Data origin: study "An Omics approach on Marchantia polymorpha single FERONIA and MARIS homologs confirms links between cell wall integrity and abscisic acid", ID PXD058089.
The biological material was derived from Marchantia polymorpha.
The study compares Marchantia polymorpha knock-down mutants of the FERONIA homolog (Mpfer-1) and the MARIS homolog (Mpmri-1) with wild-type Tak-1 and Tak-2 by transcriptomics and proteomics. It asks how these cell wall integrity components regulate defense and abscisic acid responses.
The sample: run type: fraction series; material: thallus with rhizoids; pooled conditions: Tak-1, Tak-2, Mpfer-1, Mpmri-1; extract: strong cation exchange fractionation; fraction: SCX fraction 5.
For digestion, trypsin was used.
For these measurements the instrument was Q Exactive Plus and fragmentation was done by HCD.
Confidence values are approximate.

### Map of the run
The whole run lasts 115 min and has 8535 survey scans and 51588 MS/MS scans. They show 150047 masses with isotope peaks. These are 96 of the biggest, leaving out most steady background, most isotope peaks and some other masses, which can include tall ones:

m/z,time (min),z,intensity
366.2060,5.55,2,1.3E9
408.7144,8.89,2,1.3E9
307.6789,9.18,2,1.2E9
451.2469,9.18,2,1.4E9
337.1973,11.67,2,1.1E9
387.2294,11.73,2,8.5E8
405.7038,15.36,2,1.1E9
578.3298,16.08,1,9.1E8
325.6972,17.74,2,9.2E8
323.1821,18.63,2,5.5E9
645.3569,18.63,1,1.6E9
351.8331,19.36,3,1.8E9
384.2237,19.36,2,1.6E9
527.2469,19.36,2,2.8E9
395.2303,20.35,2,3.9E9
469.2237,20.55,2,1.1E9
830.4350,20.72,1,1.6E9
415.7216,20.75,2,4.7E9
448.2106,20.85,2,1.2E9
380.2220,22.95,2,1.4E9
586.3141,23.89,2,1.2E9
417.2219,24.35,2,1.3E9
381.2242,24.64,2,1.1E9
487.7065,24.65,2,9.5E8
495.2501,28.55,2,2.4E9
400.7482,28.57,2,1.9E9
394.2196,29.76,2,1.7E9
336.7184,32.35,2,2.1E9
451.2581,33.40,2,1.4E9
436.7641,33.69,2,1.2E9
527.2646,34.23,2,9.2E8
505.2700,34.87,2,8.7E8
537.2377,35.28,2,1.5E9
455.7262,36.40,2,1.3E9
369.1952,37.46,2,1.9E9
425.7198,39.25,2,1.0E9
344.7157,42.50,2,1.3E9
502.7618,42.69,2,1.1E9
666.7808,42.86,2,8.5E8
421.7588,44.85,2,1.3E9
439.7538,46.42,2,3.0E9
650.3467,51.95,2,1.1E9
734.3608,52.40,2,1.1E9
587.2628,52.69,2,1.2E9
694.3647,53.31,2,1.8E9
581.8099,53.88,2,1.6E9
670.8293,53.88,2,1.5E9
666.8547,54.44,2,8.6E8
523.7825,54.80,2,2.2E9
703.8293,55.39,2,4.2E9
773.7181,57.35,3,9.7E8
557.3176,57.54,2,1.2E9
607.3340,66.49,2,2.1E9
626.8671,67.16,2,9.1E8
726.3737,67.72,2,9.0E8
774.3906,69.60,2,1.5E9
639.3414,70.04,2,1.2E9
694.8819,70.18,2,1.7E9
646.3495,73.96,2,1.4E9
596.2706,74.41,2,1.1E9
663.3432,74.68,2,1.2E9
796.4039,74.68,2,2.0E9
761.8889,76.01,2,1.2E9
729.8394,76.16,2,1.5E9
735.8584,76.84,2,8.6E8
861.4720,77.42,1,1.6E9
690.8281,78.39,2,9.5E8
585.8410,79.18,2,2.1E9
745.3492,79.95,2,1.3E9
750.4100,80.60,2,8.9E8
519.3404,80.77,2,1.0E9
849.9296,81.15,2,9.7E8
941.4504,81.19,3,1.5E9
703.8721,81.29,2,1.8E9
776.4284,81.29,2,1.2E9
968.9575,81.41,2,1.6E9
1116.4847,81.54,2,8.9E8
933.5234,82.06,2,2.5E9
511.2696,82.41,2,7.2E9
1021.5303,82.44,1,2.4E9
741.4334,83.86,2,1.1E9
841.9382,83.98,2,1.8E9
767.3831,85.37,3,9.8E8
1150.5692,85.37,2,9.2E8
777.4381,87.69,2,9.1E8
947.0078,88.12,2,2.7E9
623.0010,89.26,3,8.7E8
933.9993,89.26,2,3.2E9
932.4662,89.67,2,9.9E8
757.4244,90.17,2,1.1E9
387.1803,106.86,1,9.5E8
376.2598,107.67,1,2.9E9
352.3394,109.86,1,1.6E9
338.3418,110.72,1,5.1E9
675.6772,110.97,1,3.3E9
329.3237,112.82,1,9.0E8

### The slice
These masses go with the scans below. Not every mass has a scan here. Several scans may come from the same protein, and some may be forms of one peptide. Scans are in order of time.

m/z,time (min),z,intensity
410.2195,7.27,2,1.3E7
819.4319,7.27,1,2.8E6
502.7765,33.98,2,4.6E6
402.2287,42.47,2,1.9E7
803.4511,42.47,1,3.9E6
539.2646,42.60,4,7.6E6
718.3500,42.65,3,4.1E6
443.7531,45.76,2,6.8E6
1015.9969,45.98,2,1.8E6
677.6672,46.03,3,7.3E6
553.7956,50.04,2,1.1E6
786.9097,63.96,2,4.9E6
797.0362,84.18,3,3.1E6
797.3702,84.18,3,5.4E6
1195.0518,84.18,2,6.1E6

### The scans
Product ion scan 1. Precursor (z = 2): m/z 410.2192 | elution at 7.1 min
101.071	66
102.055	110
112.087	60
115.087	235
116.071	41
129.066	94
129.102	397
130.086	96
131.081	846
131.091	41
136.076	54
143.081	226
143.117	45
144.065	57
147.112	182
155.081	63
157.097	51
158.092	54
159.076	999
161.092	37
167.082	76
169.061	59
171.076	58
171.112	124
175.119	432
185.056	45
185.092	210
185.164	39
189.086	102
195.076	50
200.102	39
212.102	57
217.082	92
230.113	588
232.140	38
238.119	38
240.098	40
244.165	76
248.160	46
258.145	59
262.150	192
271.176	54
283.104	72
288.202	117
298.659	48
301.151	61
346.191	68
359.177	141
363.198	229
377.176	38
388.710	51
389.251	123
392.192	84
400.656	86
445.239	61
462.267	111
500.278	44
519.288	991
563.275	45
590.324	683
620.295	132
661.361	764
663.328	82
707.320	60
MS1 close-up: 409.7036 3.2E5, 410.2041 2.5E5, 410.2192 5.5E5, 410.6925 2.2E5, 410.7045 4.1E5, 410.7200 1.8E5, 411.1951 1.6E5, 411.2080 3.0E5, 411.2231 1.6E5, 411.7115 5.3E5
Proposed peptide: SAAAGVTSR, probability 99%
Ion assignments:
- b2, 159.076
- y5, 519.288
- a2, 131.081
- y7, 661.361
- y6, 590.324
- b3, 230.113
- y1, 175.119
- internal GV-CO, 129.102
- internal AA-CO, 115.087
- y3, 363.198
- internal AA, 143.081
- y2, 262.150
- y4, 462.267
- internal TS, 189.086
- internal AG, 129.066
- internal AG-CO, 101.071
- b4, 301.151
- y4-NH3, 445.239
- imm(R-NH3), 112.087
- internal GVT, 258.145
- internal TS-H2O, 171.076
- b3-H2O, 212.102
- y1-NH3, 158.092
- internal GV, 157.097
- internal AAG, 200.102
- internal TS-CO, 161.092

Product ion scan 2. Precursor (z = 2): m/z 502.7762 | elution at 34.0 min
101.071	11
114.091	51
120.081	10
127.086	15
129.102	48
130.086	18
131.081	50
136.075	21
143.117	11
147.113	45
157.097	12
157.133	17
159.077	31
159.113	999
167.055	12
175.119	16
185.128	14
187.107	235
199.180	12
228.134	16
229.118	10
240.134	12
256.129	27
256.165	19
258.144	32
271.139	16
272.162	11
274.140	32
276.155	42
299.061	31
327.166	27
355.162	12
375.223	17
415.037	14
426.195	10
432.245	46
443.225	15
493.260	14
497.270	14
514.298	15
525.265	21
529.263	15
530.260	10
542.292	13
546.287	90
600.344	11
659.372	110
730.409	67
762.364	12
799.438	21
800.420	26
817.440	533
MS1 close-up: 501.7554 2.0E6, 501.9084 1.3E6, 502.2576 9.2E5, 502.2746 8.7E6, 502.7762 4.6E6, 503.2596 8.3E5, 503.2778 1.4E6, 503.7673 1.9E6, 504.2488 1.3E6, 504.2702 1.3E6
Proposed peptide: SVSALNGVEK isolated at M+1, probability 99%
Ion assignments:
- a2, 159.113
- y8, 817.440
- b2, 187.107
- y6, 659.372
- y5, 546.287
- y7, 730.409
- internal SA-CO, 131.081
- y1-H2O, 129.102
- y4, 432.245
- y1, 147.113
- y2, 276.155
- y2-H2O, 258.144
- b3, 274.140
- internal SA, 159.077
- b3-H2O, 256.129
- b4-H2O, 327.166
- y8-NH3, 800.420
- y8-H2O, 799.438
- y1-NH3, 130.086
- y3, 375.223
- internal AL-CO, 157.133
- internal LN, 228.134
- internal NGV, 271.139
- y5-NH3, 529.263
- internal AL, 185.128
- internal GV, 157.097
- internal SAL, 272.162
- internal VE, 229.118

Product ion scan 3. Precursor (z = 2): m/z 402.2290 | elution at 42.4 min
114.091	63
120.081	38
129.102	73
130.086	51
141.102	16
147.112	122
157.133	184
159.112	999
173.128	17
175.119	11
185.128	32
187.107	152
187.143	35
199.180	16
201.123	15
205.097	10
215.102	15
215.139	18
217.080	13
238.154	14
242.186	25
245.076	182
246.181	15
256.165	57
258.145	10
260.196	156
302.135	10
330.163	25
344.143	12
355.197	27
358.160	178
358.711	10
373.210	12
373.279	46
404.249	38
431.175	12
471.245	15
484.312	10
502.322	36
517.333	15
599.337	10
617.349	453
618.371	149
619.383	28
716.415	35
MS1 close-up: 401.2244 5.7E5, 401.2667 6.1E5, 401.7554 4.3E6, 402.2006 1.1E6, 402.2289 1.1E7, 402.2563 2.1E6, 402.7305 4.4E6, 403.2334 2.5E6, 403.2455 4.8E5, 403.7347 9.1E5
Proposed peptide: SVDEILK, probability 99%
Ion assignments:
- a2, 159.112
- y5, 617.349
- internal DE, 245.076
- internal DEI, 358.160
- y2, 260.196
- b2, 187.107
- y1, 147.112
- y1-H2O, 129.102
- y1-NH3, 130.086
- y3, 373.279
- y4, 502.322
- y6, 716.415
- y2-H2O, 242.186
- internal DEIL, 471.245
- internal VD, 215.102
- internal DE-CO, 217.080
- internal VDE, 344.143
- b4, 431.175
- b3, 302.135
- y4-H2O, 484.312
- y5-H2O, 599.337
- y6 2+, 358.711

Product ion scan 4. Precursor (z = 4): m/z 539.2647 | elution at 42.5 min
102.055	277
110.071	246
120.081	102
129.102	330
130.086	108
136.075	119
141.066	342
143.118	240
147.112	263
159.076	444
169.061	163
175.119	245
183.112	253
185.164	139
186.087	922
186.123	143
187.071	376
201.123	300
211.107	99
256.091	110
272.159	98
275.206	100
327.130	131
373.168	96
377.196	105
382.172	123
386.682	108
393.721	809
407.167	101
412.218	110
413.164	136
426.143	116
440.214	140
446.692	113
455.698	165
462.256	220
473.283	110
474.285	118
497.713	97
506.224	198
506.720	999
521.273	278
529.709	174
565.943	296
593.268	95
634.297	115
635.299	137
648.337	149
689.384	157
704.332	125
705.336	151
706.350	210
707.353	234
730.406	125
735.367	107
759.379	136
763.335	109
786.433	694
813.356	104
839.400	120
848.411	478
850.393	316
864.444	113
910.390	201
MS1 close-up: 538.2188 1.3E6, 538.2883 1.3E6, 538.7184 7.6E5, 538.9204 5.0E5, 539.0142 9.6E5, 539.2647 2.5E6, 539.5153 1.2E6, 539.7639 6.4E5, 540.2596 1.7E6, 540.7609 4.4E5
Proposed peptide: ADTGLPN(+0.98)GHVSSTEPGEEVKK isolated at M+1, probability 85%
Ion assignments:
- y7 2+, 393.721
- y7, 786.433
- y16 2+, 848.411
- a2, 159.076
- b2, 187.071
- y1-H2O, 129.102
- y16 3+, 565.943
- imm(E), 102.055
- y1, 147.112
- imm(H), 110.071
- b2-H2O, 169.061
- y6, 689.384
- b5-H2O, 440.214
- internal EPGE, 413.164
- b4-H2O, 327.130
- y16-H2O 2+, 839.400
- y1-NH3, 130.086
- internal PN(+0.98)GH, 407.167
- y2, 275.206
- internal TGL, 272.159
- internal PN(+0.98)GHVS, 593.268

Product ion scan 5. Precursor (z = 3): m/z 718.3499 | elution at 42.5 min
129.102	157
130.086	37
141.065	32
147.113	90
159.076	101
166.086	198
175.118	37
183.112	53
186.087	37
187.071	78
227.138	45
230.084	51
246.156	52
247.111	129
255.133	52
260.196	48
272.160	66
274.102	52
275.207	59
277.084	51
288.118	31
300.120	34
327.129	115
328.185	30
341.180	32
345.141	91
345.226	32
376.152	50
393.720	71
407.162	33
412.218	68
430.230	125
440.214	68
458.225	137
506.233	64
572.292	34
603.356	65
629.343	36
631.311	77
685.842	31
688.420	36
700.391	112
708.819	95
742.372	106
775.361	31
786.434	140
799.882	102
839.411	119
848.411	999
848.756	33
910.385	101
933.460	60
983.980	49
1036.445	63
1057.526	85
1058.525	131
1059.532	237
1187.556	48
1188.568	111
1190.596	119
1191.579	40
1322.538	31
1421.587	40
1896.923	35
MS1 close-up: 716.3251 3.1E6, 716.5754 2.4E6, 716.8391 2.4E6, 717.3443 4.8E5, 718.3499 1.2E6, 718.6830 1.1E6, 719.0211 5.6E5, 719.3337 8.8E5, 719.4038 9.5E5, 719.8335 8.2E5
Proposed peptide: ADTGLPN(+0.98)GHVSSTEPGEEVKK, probability 98%
Ion assignments:
- y16 2+, 848.411
- y1-H2O, 129.102
- y7, 786.434
- b5, 458.225
- a5, 430.230
- y16-H2O 2+, 839.411
- y11, 1190.596
- b4-H2O, 327.129
- y14 2+, 742.372
- y15 2+, 799.882
- a2, 159.076
- b4, 345.141
- y1, 147.113
- b2, 187.071
- y7 2+, 393.720
- b5-H2O, 440.214
- internal TGL, 272.160
- internal PN(+0.98)GHV, 506.233
- y18 2+, 933.460
- y2, 275.207
- internal DTG, 274.102
- y19 2+, 983.980
- y1-NH3, 130.086
- b3, 288.118

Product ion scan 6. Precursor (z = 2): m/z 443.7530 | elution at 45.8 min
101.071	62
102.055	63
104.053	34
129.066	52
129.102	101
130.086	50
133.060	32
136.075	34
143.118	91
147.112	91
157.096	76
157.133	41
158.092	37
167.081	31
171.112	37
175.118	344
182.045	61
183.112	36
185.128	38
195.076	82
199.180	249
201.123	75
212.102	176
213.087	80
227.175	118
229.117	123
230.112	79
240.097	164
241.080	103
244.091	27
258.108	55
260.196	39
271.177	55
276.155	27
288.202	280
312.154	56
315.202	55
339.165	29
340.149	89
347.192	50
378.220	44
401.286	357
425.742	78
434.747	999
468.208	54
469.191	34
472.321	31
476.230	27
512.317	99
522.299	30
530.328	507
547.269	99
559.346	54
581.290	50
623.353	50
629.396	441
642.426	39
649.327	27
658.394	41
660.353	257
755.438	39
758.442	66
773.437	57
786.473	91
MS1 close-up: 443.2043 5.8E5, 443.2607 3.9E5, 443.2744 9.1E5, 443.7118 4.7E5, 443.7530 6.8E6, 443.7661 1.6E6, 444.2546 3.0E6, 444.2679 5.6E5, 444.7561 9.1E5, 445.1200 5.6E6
Proposed peptide: QEVELLR, probability 99%
Ion assignments:
- precursor-H2O 2+, 434.747
- y4, 530.328
- y5, 629.396
- y3, 401.286
- y1, 175.118
- y2, 288.202
- b2-H2O, 240.097
- internal EV, 229.117
- b2-NH3, 241.080
- y4-H2O, 512.317
- b3-NH3, 340.149
- a2, 230.112
- internal EV-CO, 201.123
- y6, 758.442
- imm(E), 102.055
- a1, 101.071
- y5 2+, 315.202
- b2, 258.108
- y2-NH3, 271.177
- b4-H2O, 468.208
- b5-H2O, 581.290
- y1-NH3, 158.092
- b4-NH3, 469.191
- b3-H2O, 339.165
Likely interfering peptide: LLLAEAEK (2+, m/z 443.77): y1 147.112, b2 227.175, y2 276.155, y3 347.192, y4 476.230, y5 547.269, y6 660.353, y7 773.437

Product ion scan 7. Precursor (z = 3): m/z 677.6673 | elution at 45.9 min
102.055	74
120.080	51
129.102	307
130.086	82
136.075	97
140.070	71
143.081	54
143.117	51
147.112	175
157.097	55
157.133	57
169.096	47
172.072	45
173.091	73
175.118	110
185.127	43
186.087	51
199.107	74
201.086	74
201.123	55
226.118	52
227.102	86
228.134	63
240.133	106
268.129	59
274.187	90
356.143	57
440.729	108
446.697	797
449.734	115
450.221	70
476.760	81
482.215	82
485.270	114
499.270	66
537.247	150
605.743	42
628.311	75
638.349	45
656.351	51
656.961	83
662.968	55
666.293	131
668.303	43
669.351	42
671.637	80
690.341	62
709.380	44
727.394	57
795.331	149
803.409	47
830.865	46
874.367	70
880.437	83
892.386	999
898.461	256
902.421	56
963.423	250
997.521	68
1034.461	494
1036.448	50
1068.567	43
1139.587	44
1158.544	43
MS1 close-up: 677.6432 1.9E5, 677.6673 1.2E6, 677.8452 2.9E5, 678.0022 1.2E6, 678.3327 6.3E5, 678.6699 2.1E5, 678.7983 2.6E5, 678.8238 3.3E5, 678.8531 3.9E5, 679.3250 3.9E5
Proposed peptide: EKVEGLANGVAAPEESSSEK, probability 99%
Ion assignments:
- y8, 892.386
- y8 2+, 446.697
- y10, 1034.461
- y1-H2O, 129.102
- b9, 898.461
- y9, 963.423
- y1, 147.112
- y5, 537.247
- y7, 795.331
- y6, 666.293
- b9 2+, 449.734
- b9-H2O 2+, 440.729
- b2-H2O, 240.133
- internal PE, 227.102
- b9-H2O, 880.437
- y1-NH3, 130.086
- y9 2+, 482.215
- internal PE-CO, 199.107
- a1, 102.055
- y3-H2O 2+, 173.091
- y4, 450.221
- y8-H2O, 874.367
- b10, 997.521
- b10 2+, 499.270
- internal GVA, 228.134
- internal PEE, 356.143
- b7, 727.394
- internal LA-CO, 157.133
- internal GV, 157.097
- internal AA, 143.081
- b6, 656.351
- internal AN, 186.087
- internal AP, 169.096
- internal NG, 172.072
- b6-H2O, 638.349
- b7-H2O, 709.380
- b12, 1139.587
- internal LA, 185.127
- b11, 1068.567

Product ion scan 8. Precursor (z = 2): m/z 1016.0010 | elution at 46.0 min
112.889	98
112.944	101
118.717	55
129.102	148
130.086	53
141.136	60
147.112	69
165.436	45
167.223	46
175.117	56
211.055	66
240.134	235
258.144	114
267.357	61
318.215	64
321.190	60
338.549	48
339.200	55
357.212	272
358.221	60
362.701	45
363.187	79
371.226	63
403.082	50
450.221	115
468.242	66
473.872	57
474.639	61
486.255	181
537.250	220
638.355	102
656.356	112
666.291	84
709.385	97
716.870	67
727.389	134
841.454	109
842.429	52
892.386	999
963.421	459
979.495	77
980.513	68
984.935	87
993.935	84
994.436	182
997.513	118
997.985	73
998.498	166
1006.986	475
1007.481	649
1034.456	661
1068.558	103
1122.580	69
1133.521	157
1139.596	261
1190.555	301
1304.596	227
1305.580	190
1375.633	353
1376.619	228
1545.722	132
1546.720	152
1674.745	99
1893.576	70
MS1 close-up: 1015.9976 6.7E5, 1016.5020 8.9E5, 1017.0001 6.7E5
Same neutral mass as scan 7, in a different charge state and at about the same time. The peaks in common include that scan's b12, y1, y4, y5, y6, y8, y9 and y10.
Proposed peptide: EKVEGLANGVAAPEESSSEK, probability 99%
Ion assignments:
- y8, 892.386
- y10, 1034.456
- precursor-NH3 2+, 1007.481
- precursor-H2O 2+, 1006.986
- y9, 963.421
- y14, 1375.633
- y12, 1190.555
- b3, 357.212
- b12, 1139.596
- b2-H2O, 240.134
- y13, 1304.596
- y5, 537.250
- b4, 486.255
- y11, 1133.521
- y16 isotope, 1546.720
- y1-H2O, 129.102
- b7, 727.389
- y16, 1545.722
- b10, 997.513
- y4, 450.221
- b2, 258.144
- b6, 656.356
- b8, 841.454
- b11, 1068.558
- b6-H2O, 638.355
- b7-H2O, 709.385
- y6, 666.291
- y3, 363.187
- b12-NH3, 1122.580
- y1, 147.112
- b10-NH3, 980.513
- b4-H2O, 468.242
- b3-H2O, 339.200
- y1-NH3, 130.086

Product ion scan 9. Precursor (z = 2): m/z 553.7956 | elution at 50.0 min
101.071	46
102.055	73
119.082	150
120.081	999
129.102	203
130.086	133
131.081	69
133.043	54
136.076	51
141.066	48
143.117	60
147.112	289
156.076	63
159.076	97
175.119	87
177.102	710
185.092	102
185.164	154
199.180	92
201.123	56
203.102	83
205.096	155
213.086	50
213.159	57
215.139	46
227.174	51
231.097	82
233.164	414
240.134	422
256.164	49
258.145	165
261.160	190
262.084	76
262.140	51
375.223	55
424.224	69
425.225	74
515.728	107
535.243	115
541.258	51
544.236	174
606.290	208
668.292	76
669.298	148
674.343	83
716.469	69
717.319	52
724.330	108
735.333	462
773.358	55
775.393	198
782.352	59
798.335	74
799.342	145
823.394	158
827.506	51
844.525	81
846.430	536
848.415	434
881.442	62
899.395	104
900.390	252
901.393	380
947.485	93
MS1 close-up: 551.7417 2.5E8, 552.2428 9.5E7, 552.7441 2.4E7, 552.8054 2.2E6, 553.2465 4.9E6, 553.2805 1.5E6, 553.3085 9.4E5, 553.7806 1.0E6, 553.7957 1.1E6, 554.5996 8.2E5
Proposed peptide: FLATEEQIR, probability 95%
Ion assignments:
- imm(F), 120.081
- y7, 846.430
- a2, 233.164
- y6, 775.393
- b2, 261.160
- y1, 175.119
- y5, 674.343
- imm(E), 102.055
- imm(Q), 101.071

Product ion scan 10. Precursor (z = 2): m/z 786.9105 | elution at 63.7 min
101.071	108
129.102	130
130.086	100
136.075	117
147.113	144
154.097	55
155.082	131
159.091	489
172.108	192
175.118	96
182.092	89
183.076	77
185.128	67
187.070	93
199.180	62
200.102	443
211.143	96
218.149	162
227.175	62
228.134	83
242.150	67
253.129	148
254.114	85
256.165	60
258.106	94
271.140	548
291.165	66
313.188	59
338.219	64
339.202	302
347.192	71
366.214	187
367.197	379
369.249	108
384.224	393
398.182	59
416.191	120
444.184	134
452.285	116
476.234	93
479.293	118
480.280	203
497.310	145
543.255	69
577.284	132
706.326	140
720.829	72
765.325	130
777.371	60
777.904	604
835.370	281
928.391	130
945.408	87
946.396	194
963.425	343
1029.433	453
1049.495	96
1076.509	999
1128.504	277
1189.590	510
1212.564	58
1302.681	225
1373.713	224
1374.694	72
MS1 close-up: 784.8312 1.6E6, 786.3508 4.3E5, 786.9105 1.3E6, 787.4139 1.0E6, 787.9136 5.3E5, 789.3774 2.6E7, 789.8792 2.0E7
Proposed peptide: QAALILQEETEEAK, probability 99%
Ion assignments:
- y9, 1076.509
- precursor-H2O 2+, 777.904
- b3, 271.140
- y10, 1189.590
- b2, 200.102
- b4, 384.224
- b4-NH3, 367.197
- y8, 963.425
- y7, 835.370
- y11, 1302.681
- y12, 1373.713
- b5-NH3, 480.280
- y8-NH3, 946.396
- a2, 172.108
- b4-H2O, 366.214
- y2, 218.149
- b3-H2O, 253.129
- b5, 497.310
- y1, 147.113
- y6, 706.326
- y5, 577.284
- y1-H2O, 129.102
- b5-H2O, 479.293
- a1, 101.071
- internal AALI, 369.249
- y1-NH3, 130.086
- y4, 476.234
- b2-H2O, 182.092
- y8-H2O, 945.408
- b3-NH3, 254.114
- b2-NH3, 183.076
- y3, 347.192
- internal AL, 185.128
- internal LQ, 242.150
- internal LI, 227.175
- internal LI-CO, 199.180
- internal AAL, 256.165
Likely interfering peptide: ADAWVTYTDEESGK (2+, m/z 786.35): b2 187.070, b3 258.106, y3 291.165, b4 444.184, b5 543.255, y7 765.325, y8 928.391, y9 1029.433, y10 1128.504

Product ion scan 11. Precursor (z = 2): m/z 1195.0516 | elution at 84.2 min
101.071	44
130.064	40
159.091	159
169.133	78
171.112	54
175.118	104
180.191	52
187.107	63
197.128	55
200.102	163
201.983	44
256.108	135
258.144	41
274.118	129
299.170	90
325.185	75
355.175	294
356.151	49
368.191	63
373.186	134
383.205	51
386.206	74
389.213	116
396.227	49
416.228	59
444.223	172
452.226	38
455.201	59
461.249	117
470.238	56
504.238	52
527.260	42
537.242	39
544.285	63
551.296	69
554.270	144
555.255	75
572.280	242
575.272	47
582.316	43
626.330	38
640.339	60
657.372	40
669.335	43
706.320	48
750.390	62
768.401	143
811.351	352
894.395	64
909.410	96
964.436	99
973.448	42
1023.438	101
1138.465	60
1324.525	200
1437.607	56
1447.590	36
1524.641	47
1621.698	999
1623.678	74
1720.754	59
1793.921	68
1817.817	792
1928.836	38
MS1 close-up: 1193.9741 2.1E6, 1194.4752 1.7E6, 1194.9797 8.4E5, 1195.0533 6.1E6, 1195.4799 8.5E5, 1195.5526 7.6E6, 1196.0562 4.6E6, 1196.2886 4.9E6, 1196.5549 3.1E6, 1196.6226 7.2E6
Proposed peptide: WSVAQPVPSLGEDESTMADVDR, probability 99%
Ion assignments:
- y15, 1621.698
- y17, 1817.817
- y15 2+, 811.351
- b3-H2O, 355.175
- b5, 572.280
- y12, 1324.525
- b4, 444.223
- internal AQ, 200.102
- imm(W), 159.091
- b5-H2O, 554.270
- b7, 768.401
- b2-H2O, 256.108
- b3, 373.186
- b2, 274.118
- y3, 389.213
- y1, 175.118
- y9, 1023.438
- y18-H2O 2+, 964.436
- y17 2+, 909.410
- internal VAQ, 299.170
- internal PV-CO, 169.133
- b5-NH3, 555.255
- internal QPV, 325.185
- y8, 894.395
- internal SV, 187.107
- a5, 544.285
- b7-H2O, 750.390
- y10, 1138.465
- y16, 1720.754
- a4, 416.228
- y13, 1437.607
- internal PV, 197.128
- internal VA, 171.112
- y4, 504.238
- y6, 706.320
- y5, 575.272
- y14, 1524.641
- imm(Q), 101.071
- b6, 669.335
- y18 2+, 973.448
- internal SVA, 258.144
- y18-NH3, 1928.836

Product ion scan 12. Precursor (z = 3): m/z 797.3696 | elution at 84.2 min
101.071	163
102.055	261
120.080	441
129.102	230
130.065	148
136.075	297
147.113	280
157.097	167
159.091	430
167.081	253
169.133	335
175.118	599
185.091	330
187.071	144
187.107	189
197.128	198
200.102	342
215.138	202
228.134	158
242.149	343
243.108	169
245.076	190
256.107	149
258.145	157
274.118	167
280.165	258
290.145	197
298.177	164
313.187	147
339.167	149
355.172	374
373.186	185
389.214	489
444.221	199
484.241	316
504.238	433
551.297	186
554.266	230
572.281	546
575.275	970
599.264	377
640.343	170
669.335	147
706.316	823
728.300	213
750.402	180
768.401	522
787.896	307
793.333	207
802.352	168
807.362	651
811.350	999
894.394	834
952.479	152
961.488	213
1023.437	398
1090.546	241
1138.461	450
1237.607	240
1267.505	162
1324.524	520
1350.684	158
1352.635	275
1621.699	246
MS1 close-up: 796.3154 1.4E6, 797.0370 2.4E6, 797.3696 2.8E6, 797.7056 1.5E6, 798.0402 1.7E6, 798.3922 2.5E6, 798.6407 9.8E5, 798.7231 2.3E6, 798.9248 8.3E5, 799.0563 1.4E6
Proposed peptide: WSVAQPVPSLGEDESTMADVDR isolated at M+1, probability 99%
Ion assignments:
- y15 2+, 811.350
- y5, 575.275
- y8, 894.394
- y6, 706.316
- y7, 807.362
- y1, 175.118
- b5, 572.281
- b7, 768.401
- y12, 1324.524
- y3, 389.214
- y10, 1138.461
- y4, 504.238
- imm(W), 159.091
- y9, 1023.437
- internal PSLGED, 599.264
- b3-H2O, 355.172
- internal AQ, 200.102
- internal PV-CO, 169.133
- internal PS, 185.091
- internal PSLGE, 484.241
- imm(E), 102.055
- internal PSL-H2O, 280.165
- internal PS-H2O, 167.081
- y15, 1621.699
- b5-H2O, 554.266
- b4, 444.221
- internal PV, 197.128
- y2, 290.145
- internal ED, 245.076
- internal SV, 187.107
- b3, 373.186
- y15-H2O 2+, 802.352
- internal PS-CO, 157.097
- b2, 274.118
- internal PSL, 298.177
- imm(Q), 101.071
- y11, 1267.505
- internal SVA, 258.145
- b9, 952.479
- b2-H2O, 256.107
- b6, 669.335
- internal GE, 187.071

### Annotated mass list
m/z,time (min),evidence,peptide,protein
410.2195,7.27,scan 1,SAAAGVTSR,DnaJ homolog subfamily C member 2 (A0A176W0R4)
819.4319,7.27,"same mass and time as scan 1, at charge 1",SAAAGVTSR,DnaJ homolog subfamily C member 2 (A0A176W0R4)
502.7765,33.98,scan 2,SVSALNGVEK isolated at M+1,DnaJ homolog subfamily C member 2 (A0A176W0R4)
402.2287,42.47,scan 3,SVDEILK,DnaJ homolog subfamily C member 2 (A0A176W0R4)
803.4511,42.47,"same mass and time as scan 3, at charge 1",SVDEILK,DnaJ homolog subfamily C member 2 (A0A176W0R4)
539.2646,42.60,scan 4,ADTGLPN(+0.98)GHVSSTEPGEEVKK isolated at M+1,DnaJ homolog subfamily C member 2 (A0A176W0R4)
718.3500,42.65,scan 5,ADTGLPN(+0.98)GHVSSTEPGEEVKK,DnaJ homolog subfamily C member 2 (A0A176W0R4)
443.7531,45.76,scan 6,QEVELLR,DnaJ homolog subfamily C member 2 (A0A176W0R4)
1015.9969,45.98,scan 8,EKVEGLANGVAAPEESSSEK,DnaJ homolog subfamily C member 2 (A0A176W0R4)
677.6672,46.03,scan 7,EKVEGLANGVAAPEESSSEK,DnaJ homolog subfamily C member 2 (A0A176W0R4)
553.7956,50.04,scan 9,FLATEEQIR,DnaJ homolog subfamily C member 2 (A0A176W0R4)
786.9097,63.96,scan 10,QAALILQEETEEAK,DnaJ homolog subfamily C member 2 (A0A176W0R4)
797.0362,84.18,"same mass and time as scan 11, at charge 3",WSVAQPVPSLGEDESTMADVDR,DnaJ homolog subfamily C member 2 (A0A176W0R4)
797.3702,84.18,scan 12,WSVAQPVPSLGEDESTMADVDR isolated at M+1,DnaJ homolog subfamily C member 2 (A0A176W0R4)
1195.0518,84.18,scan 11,WSVAQPVPSLGEDESTMADVDR,DnaJ homolog subfamily C member 2 (A0A176W0R4)

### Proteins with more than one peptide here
- Scans 1, 2, 3, 4, 5, 6, 7, 8, 9, 10, 11 and 12: 9 peptides of DnaJ homolog subfamily C member 2 (AXG93_641s1050, A0A176W0R4). These scans cover residues 169-177, 192-205, 268-289, 430-438, 532-562, 570-576, 602-608 and 670-689 of its 775 residues.